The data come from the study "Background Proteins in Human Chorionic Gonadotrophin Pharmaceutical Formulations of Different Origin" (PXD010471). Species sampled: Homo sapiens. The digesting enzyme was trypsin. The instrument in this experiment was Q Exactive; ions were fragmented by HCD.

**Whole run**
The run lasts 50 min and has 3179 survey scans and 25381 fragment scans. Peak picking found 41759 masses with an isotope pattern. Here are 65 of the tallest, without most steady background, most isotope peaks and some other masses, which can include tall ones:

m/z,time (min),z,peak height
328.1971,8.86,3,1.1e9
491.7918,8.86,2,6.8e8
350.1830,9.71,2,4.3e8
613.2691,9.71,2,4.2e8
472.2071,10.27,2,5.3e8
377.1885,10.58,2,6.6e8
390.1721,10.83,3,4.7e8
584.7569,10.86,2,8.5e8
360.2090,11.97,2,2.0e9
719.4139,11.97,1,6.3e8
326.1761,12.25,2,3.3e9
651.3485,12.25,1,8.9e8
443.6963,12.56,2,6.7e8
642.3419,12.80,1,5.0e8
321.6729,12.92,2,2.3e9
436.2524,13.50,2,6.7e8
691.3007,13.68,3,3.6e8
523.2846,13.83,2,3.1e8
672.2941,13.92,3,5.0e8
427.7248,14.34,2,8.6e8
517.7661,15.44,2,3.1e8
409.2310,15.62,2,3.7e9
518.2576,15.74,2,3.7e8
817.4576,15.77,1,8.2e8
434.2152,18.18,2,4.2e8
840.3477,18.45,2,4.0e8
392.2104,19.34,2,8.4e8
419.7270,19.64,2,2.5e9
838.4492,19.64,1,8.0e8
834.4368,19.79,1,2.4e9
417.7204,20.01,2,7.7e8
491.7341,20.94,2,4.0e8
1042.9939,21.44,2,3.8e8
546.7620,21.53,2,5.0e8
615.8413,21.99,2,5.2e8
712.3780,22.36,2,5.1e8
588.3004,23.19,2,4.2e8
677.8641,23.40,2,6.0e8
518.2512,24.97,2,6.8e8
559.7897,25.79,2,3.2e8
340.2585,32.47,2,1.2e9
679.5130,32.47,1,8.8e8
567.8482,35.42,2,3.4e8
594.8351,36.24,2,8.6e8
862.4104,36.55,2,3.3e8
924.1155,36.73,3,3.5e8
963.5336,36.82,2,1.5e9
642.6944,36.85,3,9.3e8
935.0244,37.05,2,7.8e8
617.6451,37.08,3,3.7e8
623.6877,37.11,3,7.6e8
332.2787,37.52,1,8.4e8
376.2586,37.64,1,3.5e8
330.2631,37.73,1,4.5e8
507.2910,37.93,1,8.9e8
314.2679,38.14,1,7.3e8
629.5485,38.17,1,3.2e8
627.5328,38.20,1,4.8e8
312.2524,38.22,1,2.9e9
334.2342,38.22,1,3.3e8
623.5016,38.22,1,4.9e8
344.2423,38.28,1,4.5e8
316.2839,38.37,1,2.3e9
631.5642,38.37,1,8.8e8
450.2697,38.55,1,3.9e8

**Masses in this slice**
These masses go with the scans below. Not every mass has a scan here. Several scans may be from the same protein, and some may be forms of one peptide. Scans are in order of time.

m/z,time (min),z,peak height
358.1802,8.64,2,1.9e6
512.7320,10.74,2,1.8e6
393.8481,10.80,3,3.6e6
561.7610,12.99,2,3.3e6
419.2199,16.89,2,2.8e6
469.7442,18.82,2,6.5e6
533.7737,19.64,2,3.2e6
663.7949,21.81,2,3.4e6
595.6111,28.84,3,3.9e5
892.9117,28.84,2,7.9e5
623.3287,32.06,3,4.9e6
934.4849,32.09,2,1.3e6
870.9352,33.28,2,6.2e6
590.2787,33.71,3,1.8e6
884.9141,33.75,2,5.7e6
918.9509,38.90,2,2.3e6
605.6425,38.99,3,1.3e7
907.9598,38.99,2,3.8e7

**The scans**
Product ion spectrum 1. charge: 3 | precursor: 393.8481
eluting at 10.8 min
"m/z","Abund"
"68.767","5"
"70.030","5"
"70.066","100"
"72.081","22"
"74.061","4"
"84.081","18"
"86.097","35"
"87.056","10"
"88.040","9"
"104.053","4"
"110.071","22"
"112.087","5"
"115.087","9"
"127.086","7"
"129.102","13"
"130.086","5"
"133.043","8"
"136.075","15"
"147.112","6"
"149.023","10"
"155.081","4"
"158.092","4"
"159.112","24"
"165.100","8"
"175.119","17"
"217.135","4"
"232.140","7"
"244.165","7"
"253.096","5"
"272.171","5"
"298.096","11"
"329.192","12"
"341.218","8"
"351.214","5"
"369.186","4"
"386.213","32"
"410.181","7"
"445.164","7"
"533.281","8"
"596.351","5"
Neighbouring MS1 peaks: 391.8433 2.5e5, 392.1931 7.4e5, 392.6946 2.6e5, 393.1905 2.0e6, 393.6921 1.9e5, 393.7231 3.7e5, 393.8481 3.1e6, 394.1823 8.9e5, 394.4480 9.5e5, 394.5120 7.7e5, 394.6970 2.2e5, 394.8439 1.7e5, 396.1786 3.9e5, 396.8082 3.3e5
Best match: NGDHC(cam)PLGPGR
Match confidence: confident, 98%
From: Growth/differentiation factor 15 (GDF15, Q99988)
Fragment matches: 175.119 -> y(1), 232.140 -> y(2), 329.192 -> y(3), 165.100 -> y(3)^2, 386.213 -> y(4), 596.351 -> y(6), 158.092 -> y(1)-17, 369.186 -> y(4)-17, 87.056 -> a(1), 127.086 -> GP-28 internal, 155.081 -> GP internal, 298.096 -> HC(cam) internal, 70.066 -> P immonium, 86.097 -> L/I immonium, 88.040 -> D immonium, 110.071 -> H immonium, 112.087 -> R-17 immonium, 133.043 -> C(cam) immonium

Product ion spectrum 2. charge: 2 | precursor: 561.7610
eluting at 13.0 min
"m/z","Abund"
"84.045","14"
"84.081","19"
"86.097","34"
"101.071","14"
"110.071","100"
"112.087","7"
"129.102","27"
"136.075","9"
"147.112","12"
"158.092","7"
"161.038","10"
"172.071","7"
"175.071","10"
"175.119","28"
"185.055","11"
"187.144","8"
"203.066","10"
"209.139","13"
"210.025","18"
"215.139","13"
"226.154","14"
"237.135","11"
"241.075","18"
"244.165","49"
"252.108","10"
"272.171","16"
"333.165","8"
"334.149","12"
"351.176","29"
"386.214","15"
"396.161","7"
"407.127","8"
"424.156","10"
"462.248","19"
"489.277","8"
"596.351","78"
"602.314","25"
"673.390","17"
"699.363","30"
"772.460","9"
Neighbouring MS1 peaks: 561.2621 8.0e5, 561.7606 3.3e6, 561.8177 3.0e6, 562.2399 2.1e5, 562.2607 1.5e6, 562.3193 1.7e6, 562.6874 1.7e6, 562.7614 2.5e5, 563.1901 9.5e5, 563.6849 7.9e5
Against scan 1, the neutral mass is about 57.02 Da lighter. The peaks in common include scan 1's y(1), y(4) and y(6).
Best match: NGDHCPLGPGR
Match confidence: confident, 99%
From: Growth/differentiation factor 15 (GDF15, Q99988)
Fragment matches: 175.119 -> y(1), 386.214 -> y(4), 596.351 -> y(6), 699.363 -> y(7), 172.071 -> b(2), 424.156 -> b(4), 158.092 -> y(1)-17, 407.127 -> b(4)-17, 396.161 -> a(4), 241.075 -> HC internal, 86.097 -> L/I immonium, 110.071 -> H immonium, 112.087 -> R-17 immonium

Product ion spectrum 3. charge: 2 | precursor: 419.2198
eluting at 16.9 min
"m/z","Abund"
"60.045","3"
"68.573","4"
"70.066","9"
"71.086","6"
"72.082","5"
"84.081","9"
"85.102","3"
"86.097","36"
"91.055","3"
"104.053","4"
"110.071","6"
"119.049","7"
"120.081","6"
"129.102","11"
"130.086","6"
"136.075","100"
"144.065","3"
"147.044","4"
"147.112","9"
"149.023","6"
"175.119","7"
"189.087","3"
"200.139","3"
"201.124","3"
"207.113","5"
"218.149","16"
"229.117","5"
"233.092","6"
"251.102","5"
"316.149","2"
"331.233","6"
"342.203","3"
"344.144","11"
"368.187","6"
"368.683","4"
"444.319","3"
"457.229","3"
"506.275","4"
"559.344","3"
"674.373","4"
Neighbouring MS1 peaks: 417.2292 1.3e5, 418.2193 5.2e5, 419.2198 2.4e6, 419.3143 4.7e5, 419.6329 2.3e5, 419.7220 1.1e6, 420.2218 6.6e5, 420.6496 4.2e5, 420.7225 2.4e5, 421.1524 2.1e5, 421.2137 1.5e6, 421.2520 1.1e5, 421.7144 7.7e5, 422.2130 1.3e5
Best match: YDDLLAK
Match confidence: confident, 99%
From: Growth/differentiation factor 15 (GDF15, Q99988)
Fragment matches: 147.112 -> y(1), 218.149 -> y(2), 331.233 -> y(3), 444.319 -> y(4), 559.344 -> y(5), 674.373 -> y(6), 129.102 -> y(1)-18, 130.086 -> y(1)-17, 200.139 -> y(2)-18, 201.124 -> y(2)-17, 251.102 -> a(2), 229.117 -> DL internal, 342.203 -> DLL internal, 344.144 -> DDL internal, 457.229 -> DDLL internal, 84.081 -> K-17 immonium, 86.097 -> L/I immonium, 136.075 -> Y immonium

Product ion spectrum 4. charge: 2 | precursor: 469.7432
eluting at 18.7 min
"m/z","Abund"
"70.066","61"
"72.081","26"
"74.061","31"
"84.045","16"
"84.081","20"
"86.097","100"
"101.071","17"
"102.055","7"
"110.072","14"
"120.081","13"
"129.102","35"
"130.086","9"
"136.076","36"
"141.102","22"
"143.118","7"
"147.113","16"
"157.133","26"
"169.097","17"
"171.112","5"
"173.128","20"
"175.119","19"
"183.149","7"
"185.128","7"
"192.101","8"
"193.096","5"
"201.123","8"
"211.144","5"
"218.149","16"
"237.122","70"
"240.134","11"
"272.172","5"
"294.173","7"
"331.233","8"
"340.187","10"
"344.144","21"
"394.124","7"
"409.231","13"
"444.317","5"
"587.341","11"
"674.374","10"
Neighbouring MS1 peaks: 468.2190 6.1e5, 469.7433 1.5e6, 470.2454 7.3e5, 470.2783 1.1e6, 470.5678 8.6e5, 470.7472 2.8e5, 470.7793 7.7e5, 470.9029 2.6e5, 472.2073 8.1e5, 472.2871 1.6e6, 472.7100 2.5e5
Against scan 3, the neutral mass is about 101.05 Da heavier. Recurring here: scan 3's y(1), y(2), y(3), y(4) and y(6).
Best match: TYDDLLAK
Match confidence: probable, 90%
From: Growth/differentiation factor 15 (GDF15, Q99988)
Fragment matches: 147.113 -> y(1), 218.149 -> y(2), 331.233 -> y(3), 444.317 -> y(4), 674.374 -> y(6), 129.102 -> y(1)-18, 130.086 -> y(1)-17, 201.123 -> y(2)-17, 74.061 -> a(1), 237.122 -> a(2), 157.133 -> LA-28 internal, 185.128 -> LA internal, 344.144 -> DDL internal, 394.124 -> YDD internal, 84.081 -> K-17 immonium, 86.097 -> L/I immonium, 136.076 -> Y immonium

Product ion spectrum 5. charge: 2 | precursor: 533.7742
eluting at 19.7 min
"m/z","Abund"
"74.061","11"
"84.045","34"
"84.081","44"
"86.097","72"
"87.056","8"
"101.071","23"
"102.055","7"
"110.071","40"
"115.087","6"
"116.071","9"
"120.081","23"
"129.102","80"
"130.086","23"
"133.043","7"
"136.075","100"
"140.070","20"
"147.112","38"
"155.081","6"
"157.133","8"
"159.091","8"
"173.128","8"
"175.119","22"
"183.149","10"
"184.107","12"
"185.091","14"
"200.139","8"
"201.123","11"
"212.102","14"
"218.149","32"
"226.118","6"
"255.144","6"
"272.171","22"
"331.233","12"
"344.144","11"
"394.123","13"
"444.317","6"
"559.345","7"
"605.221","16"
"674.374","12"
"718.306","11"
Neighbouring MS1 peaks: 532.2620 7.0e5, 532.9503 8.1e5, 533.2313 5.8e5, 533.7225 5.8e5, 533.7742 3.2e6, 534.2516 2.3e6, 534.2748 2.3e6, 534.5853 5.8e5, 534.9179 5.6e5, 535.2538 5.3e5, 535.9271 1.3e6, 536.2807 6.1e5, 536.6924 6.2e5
Against scan 4, this peptide measures about 128.06 Da heavier. Recurring here: scan 4's y(1), y(2), y(3), y(4) and y(6).
Best match: QTYDDLLAK
Match confidence: confident, 99%
From: Growth/differentiation factor 15 (GDF15, Q99988)
Fragment matches: 147.112 -> y(1), 218.149 -> y(2), 331.233 -> y(3), 444.317 -> y(4), 559.345 -> y(5), 674.374 -> y(6), 129.102 -> y(1)-18, 130.086 -> y(1)-17, 200.139 -> y(2)-18, 201.123 -> y(2)-17, 212.102 -> b(2)-18, 605.221 -> b(5)-18, 718.306 -> b(6)-18, 101.071 -> a(1), 344.144 -> DDL internal, 394.123 -> YDD internal, 74.061 -> T immonium, 84.045 -> Q-17 immonium, 84.081 -> K-17 immonium, 86.097 -> L/I immonium, 136.075 -> Y immonium

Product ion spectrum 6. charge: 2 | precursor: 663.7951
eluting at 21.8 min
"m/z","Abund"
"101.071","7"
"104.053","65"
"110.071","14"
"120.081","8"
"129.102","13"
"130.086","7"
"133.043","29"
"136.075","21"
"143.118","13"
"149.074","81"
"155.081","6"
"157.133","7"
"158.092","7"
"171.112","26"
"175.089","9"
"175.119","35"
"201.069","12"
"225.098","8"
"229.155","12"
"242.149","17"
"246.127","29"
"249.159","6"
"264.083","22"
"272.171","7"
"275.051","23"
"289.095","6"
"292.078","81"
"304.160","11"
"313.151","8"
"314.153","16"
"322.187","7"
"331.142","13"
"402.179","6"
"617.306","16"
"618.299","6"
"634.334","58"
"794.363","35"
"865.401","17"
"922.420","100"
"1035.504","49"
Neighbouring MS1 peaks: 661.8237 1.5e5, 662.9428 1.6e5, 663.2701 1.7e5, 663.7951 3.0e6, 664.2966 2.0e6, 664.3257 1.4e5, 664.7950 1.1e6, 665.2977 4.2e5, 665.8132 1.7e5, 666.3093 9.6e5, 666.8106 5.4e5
Best match: MC(cam)IGAC(cam)PSQFR
Match confidence: confident, 99%
From: Growth/differentiation factor 15 (GDF15, Q99988)
Fragment matches: 175.119 -> y(1), 322.187 -> y(2), 634.334 -> y(5), 794.363 -> y(6), 865.401 -> y(7), 922.420 -> y(8), 1035.504 -> y(9), 292.078 -> b(2), 158.092 -> y(1)-17, 617.306 -> y(5)-17, 264.083 -> a(2), 143.118 -> IG-28 internal, 171.112 -> IG internal, 242.149 -> IGA internal, 289.095 -> GAC(cam) internal, 313.151 -> PSQ internal, 331.142 -> C(cam)IG internal, 402.179 -> C(cam)IGA internal, 101.071 -> Q immonium, 104.053 -> M immonium, 120.081 -> F immonium, 133.043 -> C(cam) immonium

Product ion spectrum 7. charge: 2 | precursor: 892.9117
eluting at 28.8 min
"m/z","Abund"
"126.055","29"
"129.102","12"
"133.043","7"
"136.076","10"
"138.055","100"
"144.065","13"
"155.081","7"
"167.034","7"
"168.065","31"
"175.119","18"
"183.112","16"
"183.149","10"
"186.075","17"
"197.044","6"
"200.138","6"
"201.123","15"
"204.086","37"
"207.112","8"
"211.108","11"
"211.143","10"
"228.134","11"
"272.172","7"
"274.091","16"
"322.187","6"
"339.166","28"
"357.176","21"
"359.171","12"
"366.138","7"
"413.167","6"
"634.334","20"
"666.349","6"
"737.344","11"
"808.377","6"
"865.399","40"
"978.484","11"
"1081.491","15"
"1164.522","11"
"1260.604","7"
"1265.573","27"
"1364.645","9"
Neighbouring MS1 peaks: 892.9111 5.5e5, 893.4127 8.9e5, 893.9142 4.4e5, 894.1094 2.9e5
Compared with scan 6, the neutral mass is about 458.23 Da heavier. The peaks in common include scan 6's y(1), y(2) and y(5).
Best match: EVQVTM(ox)CIGACPSQFR
Match confidence: confident, 99%
From: Growth/differentiation factor 15 (GDF15, Q99988)
Fragment matches: 175.119 -> y(1), 322.187 -> y(2), 634.334 -> y(5), 737.344 -> y(6), 808.377 -> y(7), 865.399 -> y(8), 978.484 -> y(9), 1081.491 -> y(10), 357.176 -> b(3), 1164.522 -> y(11)-64, 1265.573 -> y(12)-64, 1364.645 -> y(13)-64, 211.108 -> b(2)-18, 339.166 -> b(3)-18, 201.123 -> a(2)

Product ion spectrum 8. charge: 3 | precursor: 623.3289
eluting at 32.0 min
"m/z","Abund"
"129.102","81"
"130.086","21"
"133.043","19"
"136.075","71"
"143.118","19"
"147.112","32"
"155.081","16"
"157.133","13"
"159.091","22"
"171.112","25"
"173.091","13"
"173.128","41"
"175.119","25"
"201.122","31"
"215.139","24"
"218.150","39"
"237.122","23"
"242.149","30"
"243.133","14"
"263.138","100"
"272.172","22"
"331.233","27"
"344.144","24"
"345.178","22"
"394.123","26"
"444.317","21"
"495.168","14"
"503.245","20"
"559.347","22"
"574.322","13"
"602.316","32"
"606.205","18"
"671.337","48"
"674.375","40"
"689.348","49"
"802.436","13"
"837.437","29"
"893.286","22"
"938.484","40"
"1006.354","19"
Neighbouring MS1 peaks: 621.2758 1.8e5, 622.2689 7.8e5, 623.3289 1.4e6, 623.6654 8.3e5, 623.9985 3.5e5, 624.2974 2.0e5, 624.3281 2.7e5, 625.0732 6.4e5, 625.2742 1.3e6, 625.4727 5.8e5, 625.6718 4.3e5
Against scan 5, this peptide measures about 801.43 Da heavier. The peaks in common include scan 5's y(1), y(2), y(3), y(4), y(5) and y(6).
Best match: KTDTGVSLQTYDDLLAK
Match confidence: confident, 99%
From: Growth/differentiation factor 15 (GDF15, Q99988)
Fragment matches: 147.112 -> y(1), 218.150 -> y(2), 331.233 -> y(3), 444.317 -> y(4), 559.347 -> y(5), 674.375 -> y(6), 837.437 -> y(7), 938.484 -> y(8), 345.178 -> b(3), 173.091 -> b(3)^2, 503.245 -> b(5), 602.316 -> b(6), 689.348 -> b(7), 802.436 -> b(8), 129.102 -> y(1)-18, 130.086 -> y(1)-17, 201.122 -> y(2)-17, 671.337 -> b(7)-18, 574.322 -> a(6), 242.149 -> LQ internal, 344.144 -> DDL internal, 394.123 -> YDD internal, 136.075 -> Y immonium

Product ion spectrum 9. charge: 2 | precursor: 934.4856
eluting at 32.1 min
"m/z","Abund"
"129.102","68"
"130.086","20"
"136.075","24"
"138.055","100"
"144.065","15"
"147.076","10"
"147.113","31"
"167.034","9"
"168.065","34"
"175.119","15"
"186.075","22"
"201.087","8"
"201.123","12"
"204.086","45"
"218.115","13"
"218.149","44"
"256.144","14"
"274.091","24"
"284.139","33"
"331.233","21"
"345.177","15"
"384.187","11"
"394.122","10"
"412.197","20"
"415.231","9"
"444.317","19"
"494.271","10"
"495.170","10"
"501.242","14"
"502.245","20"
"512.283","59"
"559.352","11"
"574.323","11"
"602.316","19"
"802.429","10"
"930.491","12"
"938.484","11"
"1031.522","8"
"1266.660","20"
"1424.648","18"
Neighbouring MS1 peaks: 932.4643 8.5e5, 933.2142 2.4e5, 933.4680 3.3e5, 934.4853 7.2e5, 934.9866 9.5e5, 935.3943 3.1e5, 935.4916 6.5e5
The same neutral mass as scan 8, in a different charge state and at about the same time. Shared peaks include scan 8's b(6), b(8), y(1), y(2), y(3), y(4), y(5) and y(8).
Best match: KTDTGVSLQTYDDLLAK
Match confidence: confident, 99%
From: Growth/differentiation factor 15 (GDF15, Q99988)
Fragment matches: 147.113 -> y(1), 218.149 -> y(2), 331.233 -> y(3), 444.317 -> y(4), 559.352 -> y(5), 938.484 -> y(8), 1266.660 -> y(11), 345.177 -> b(3), 602.316 -> b(6), 802.429 -> b(8), 930.491 -> b(9), 1031.522 -> b(10), 1424.648 -> b(13), 129.102 -> y(1)-18, 130.086 -> y(1)-17, 201.123 -> y(2)-17, 574.323 -> a(6), 394.122 -> YDD internal, 495.170 -> TYDD internal, 136.075 -> Y immonium

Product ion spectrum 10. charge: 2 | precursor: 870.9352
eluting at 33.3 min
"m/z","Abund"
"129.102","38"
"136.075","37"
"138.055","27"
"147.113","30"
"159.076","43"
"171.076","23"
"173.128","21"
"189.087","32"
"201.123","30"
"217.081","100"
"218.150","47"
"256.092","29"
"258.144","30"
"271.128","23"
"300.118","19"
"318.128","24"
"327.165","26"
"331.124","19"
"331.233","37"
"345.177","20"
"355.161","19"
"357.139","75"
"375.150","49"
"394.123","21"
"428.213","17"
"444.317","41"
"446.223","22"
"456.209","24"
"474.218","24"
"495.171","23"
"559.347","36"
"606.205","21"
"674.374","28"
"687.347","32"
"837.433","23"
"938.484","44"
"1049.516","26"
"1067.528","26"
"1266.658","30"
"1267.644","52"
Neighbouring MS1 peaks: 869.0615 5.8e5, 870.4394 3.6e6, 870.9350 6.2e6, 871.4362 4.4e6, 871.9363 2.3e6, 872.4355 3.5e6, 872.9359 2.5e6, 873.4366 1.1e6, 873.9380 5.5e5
Compared with scan 9, this peptide measures about 127.10 Da lighter. The peaks in common include that scan's y(1), y(2), y(3), y(4), y(5) and y(8).
Best match: TDTGVSLQ(deam)TYDDLLAK
Match confidence: probable, 90%
Next best: TDTGVSLQTYDDLLAK via the M+1 peak - unlikely, 5%
The extra dalton could be deamidation or an isotope peak.
From: Growth/differentiation factor 15 (GDF15, Q99988)
Fragment matches (best match): 147.113 -> y(1), 218.150 -> y(2), 331.233 -> y(3), 444.317 -> y(4), 559.347 -> y(5), 674.374 -> y(6), 837.433 -> y(7), 938.484 -> y(8), 1067.528 -> y(9), 1267.644 -> y(11), 217.081 -> b(2), 318.128 -> b(3), 375.150 -> b(4), 474.218 -> b(5), 129.102 -> y(1)-18, 201.123 -> y(2)-17, 1049.516 -> y(9)-18, 300.118 -> b(3)-18, 357.139 -> b(4)-18, 456.209 -> b(5)-18, 189.087 -> a(2), 446.223 -> a(5), 159.076 -> TG internal, 258.144 -> TGV internal, 345.177 -> TGVS internal, 394.123 -> YDD internal, 495.171 -> TYDD internal, 136.075 -> Y immonium

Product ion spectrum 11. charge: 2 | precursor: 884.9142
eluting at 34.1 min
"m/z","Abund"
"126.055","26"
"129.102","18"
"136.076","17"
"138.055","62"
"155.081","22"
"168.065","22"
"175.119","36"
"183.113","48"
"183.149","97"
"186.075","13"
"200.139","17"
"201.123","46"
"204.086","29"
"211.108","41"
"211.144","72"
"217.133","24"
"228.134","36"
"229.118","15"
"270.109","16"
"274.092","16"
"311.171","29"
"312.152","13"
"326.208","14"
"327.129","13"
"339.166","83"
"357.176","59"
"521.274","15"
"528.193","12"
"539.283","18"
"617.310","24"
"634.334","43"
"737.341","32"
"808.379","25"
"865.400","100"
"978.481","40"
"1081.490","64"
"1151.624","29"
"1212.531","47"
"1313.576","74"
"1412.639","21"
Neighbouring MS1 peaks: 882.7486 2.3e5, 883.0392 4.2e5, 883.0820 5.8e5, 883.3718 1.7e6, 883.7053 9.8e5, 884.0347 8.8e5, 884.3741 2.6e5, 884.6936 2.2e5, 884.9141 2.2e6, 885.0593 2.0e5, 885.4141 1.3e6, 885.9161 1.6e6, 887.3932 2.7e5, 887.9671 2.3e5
Against scan 7, the neutral mass is about 15.99 Da lighter. The peaks in common include that scan's b(3), y(1), y(5), y(6), y(7), y(8), y(9) and y(10).
Best match: EVQVTMCIGACPSQFR
Match confidence: confident, 99%
From: Growth/differentiation factor 15 (GDF15, Q99988)
Fragment matches: 175.119 -> y(1), 634.334 -> y(5), 737.341 -> y(6), 808.379 -> y(7), 865.400 -> y(8), 978.481 -> y(9), 1081.490 -> y(10), 1212.531 -> y(11), 1313.576 -> y(12), 1412.639 -> y(13), 229.118 -> b(2), 357.176 -> b(3), 617.310 -> y(5)-17, 211.108 -> b(2)-18, 339.166 -> b(3)-18, 539.283 -> b(5)-18, 201.123 -> a(2), 200.139 -> VQ-28 internal, 228.134 -> VQ internal

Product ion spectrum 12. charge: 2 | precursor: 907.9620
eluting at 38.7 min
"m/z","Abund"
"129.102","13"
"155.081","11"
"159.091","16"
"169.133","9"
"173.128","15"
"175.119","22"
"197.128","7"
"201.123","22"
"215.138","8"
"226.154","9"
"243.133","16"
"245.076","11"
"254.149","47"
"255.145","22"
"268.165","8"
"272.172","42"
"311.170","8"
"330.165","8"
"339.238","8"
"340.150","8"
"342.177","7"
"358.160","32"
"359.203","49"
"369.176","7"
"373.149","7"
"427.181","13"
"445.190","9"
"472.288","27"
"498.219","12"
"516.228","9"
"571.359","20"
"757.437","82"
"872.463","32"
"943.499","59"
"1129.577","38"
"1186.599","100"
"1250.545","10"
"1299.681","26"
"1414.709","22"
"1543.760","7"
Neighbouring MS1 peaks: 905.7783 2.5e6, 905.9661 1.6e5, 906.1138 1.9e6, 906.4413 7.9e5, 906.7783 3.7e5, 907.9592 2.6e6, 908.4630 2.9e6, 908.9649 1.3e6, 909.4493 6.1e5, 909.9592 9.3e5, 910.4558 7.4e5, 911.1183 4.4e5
Best match: ASLEDLGWADWVLSPR
Match confidence: confident, 99%
From: Growth/differentiation factor 15 (GDF15, Q99988)
Fragment matches: 175.119 -> y(1), 272.172 -> y(2), 359.203 -> y(3), 472.288 -> y(4), 571.359 -> y(5), 757.437 -> y(6), 872.463 -> y(7), 943.499 -> y(8), 1129.577 -> y(9), 1186.599 -> y(10), 1299.681 -> y(11), 1414.709 -> y(12), 516.228 -> b(5), 255.145 -> y(2)-17, 342.177 -> y(3)-17, 254.149 -> b(3)-18, 498.219 -> b(5)-18, 173.128 -> SL-28 internal, 201.123 -> SL internal, 215.138 -> LE-28 internal, 243.133 -> LE internal, 245.076 -> ED internal, 330.165 -> SLE internal, 340.150 -> LED-18 internal, 358.160 -> LED internal, 373.149 -> WAD internal, 445.190 -> SLED internal, 159.091 -> W immonium

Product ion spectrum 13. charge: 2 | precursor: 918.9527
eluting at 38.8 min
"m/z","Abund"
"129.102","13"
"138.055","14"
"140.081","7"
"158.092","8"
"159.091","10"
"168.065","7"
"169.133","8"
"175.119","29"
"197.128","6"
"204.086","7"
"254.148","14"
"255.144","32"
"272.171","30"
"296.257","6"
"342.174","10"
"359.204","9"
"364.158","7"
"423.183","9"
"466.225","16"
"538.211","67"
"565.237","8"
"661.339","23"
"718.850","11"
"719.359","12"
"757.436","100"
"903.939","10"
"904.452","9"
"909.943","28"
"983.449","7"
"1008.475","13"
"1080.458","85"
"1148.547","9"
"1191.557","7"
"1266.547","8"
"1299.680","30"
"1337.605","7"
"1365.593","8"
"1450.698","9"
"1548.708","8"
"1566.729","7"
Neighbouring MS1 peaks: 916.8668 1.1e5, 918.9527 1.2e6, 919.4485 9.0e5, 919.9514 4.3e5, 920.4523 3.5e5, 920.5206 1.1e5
Against scan 12, this peptide measures about 21.98 Da heavier. Shared peaks include that scan's y(1), y(2), y(3), y(6) and y(11). Shifted by that mass: that scan's b(5) to 538.211.
Best match: ASLEDLGWADWVLSPR, carrying a sodium ion in place of a proton (+21.982 Da) at an undetermined site
Match confidence: probable, 90%
From: Growth/differentiation factor 15 (GDF15, Q99988)
Fragment matches: 175.119 -> y(1), 272.171 -> y(2), 359.204 -> y(3), 757.436 -> y(6), 1299.680 -> y(11), 423.183 -> b(4), 538.211 -> b(5), 1080.458 -> b(10), 1266.547 -> b(11), 1365.593 -> b(12), 158.092 -> y(1)-17, 255.144 -> y(2)-17, 342.174 -> y(3)-17, 1548.708 -> y(13)-17, 254.148 -> b(3)-18, 1337.605 -> a(12), 909.943 -> parent-18^2, 159.091 -> W immonium

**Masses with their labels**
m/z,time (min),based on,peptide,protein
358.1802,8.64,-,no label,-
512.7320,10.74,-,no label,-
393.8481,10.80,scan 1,NGDHC(cam)PLGPGR,GDF15
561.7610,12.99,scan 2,NGDHCPLGPGR,GDF15
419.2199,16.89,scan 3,YDDLLAK,GDF15
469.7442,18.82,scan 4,TYDDLLAK,GDF15
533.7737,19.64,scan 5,QTYDDLLAK,GDF15
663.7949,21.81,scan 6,MC(cam)IGAC(cam)PSQFR,GDF15
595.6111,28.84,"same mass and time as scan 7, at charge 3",EVQVTM(ox)CIGACPSQFR,GDF15
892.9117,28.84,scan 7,EVQVTM(ox)CIGACPSQFR,GDF15
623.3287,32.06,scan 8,KTDTGVSLQTYDDLLAK,GDF15
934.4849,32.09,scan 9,KTDTGVSLQTYDDLLAK,GDF15
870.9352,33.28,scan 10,TDTGVSLQ(deam)TYDDLLAK,GDF15
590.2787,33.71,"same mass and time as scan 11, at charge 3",EVQVTMCIGACPSQFR,GDF15
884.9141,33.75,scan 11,EVQVTMCIGACPSQFR,GDF15
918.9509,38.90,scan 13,"ASLEDLGWADWVLSPR, carrying a sodium ion in place of a proton (+21.982 Da) at an undetermined site",GDF15
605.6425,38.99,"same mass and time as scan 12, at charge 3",ASLEDLGWADWVLSPR,GDF15
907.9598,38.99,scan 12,ASLEDLGWADWVLSPR,GDF15

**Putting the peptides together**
- Scans 1, 2, 3, 4, 5, 6, 7, 8, 9, 10, 11, 12 and 13: 9 peptides of Growth/differentiation factor 15 (GDF15, Q99988). These scans cover residues 199-209, 218-249 and 287-303 of its 308 residues.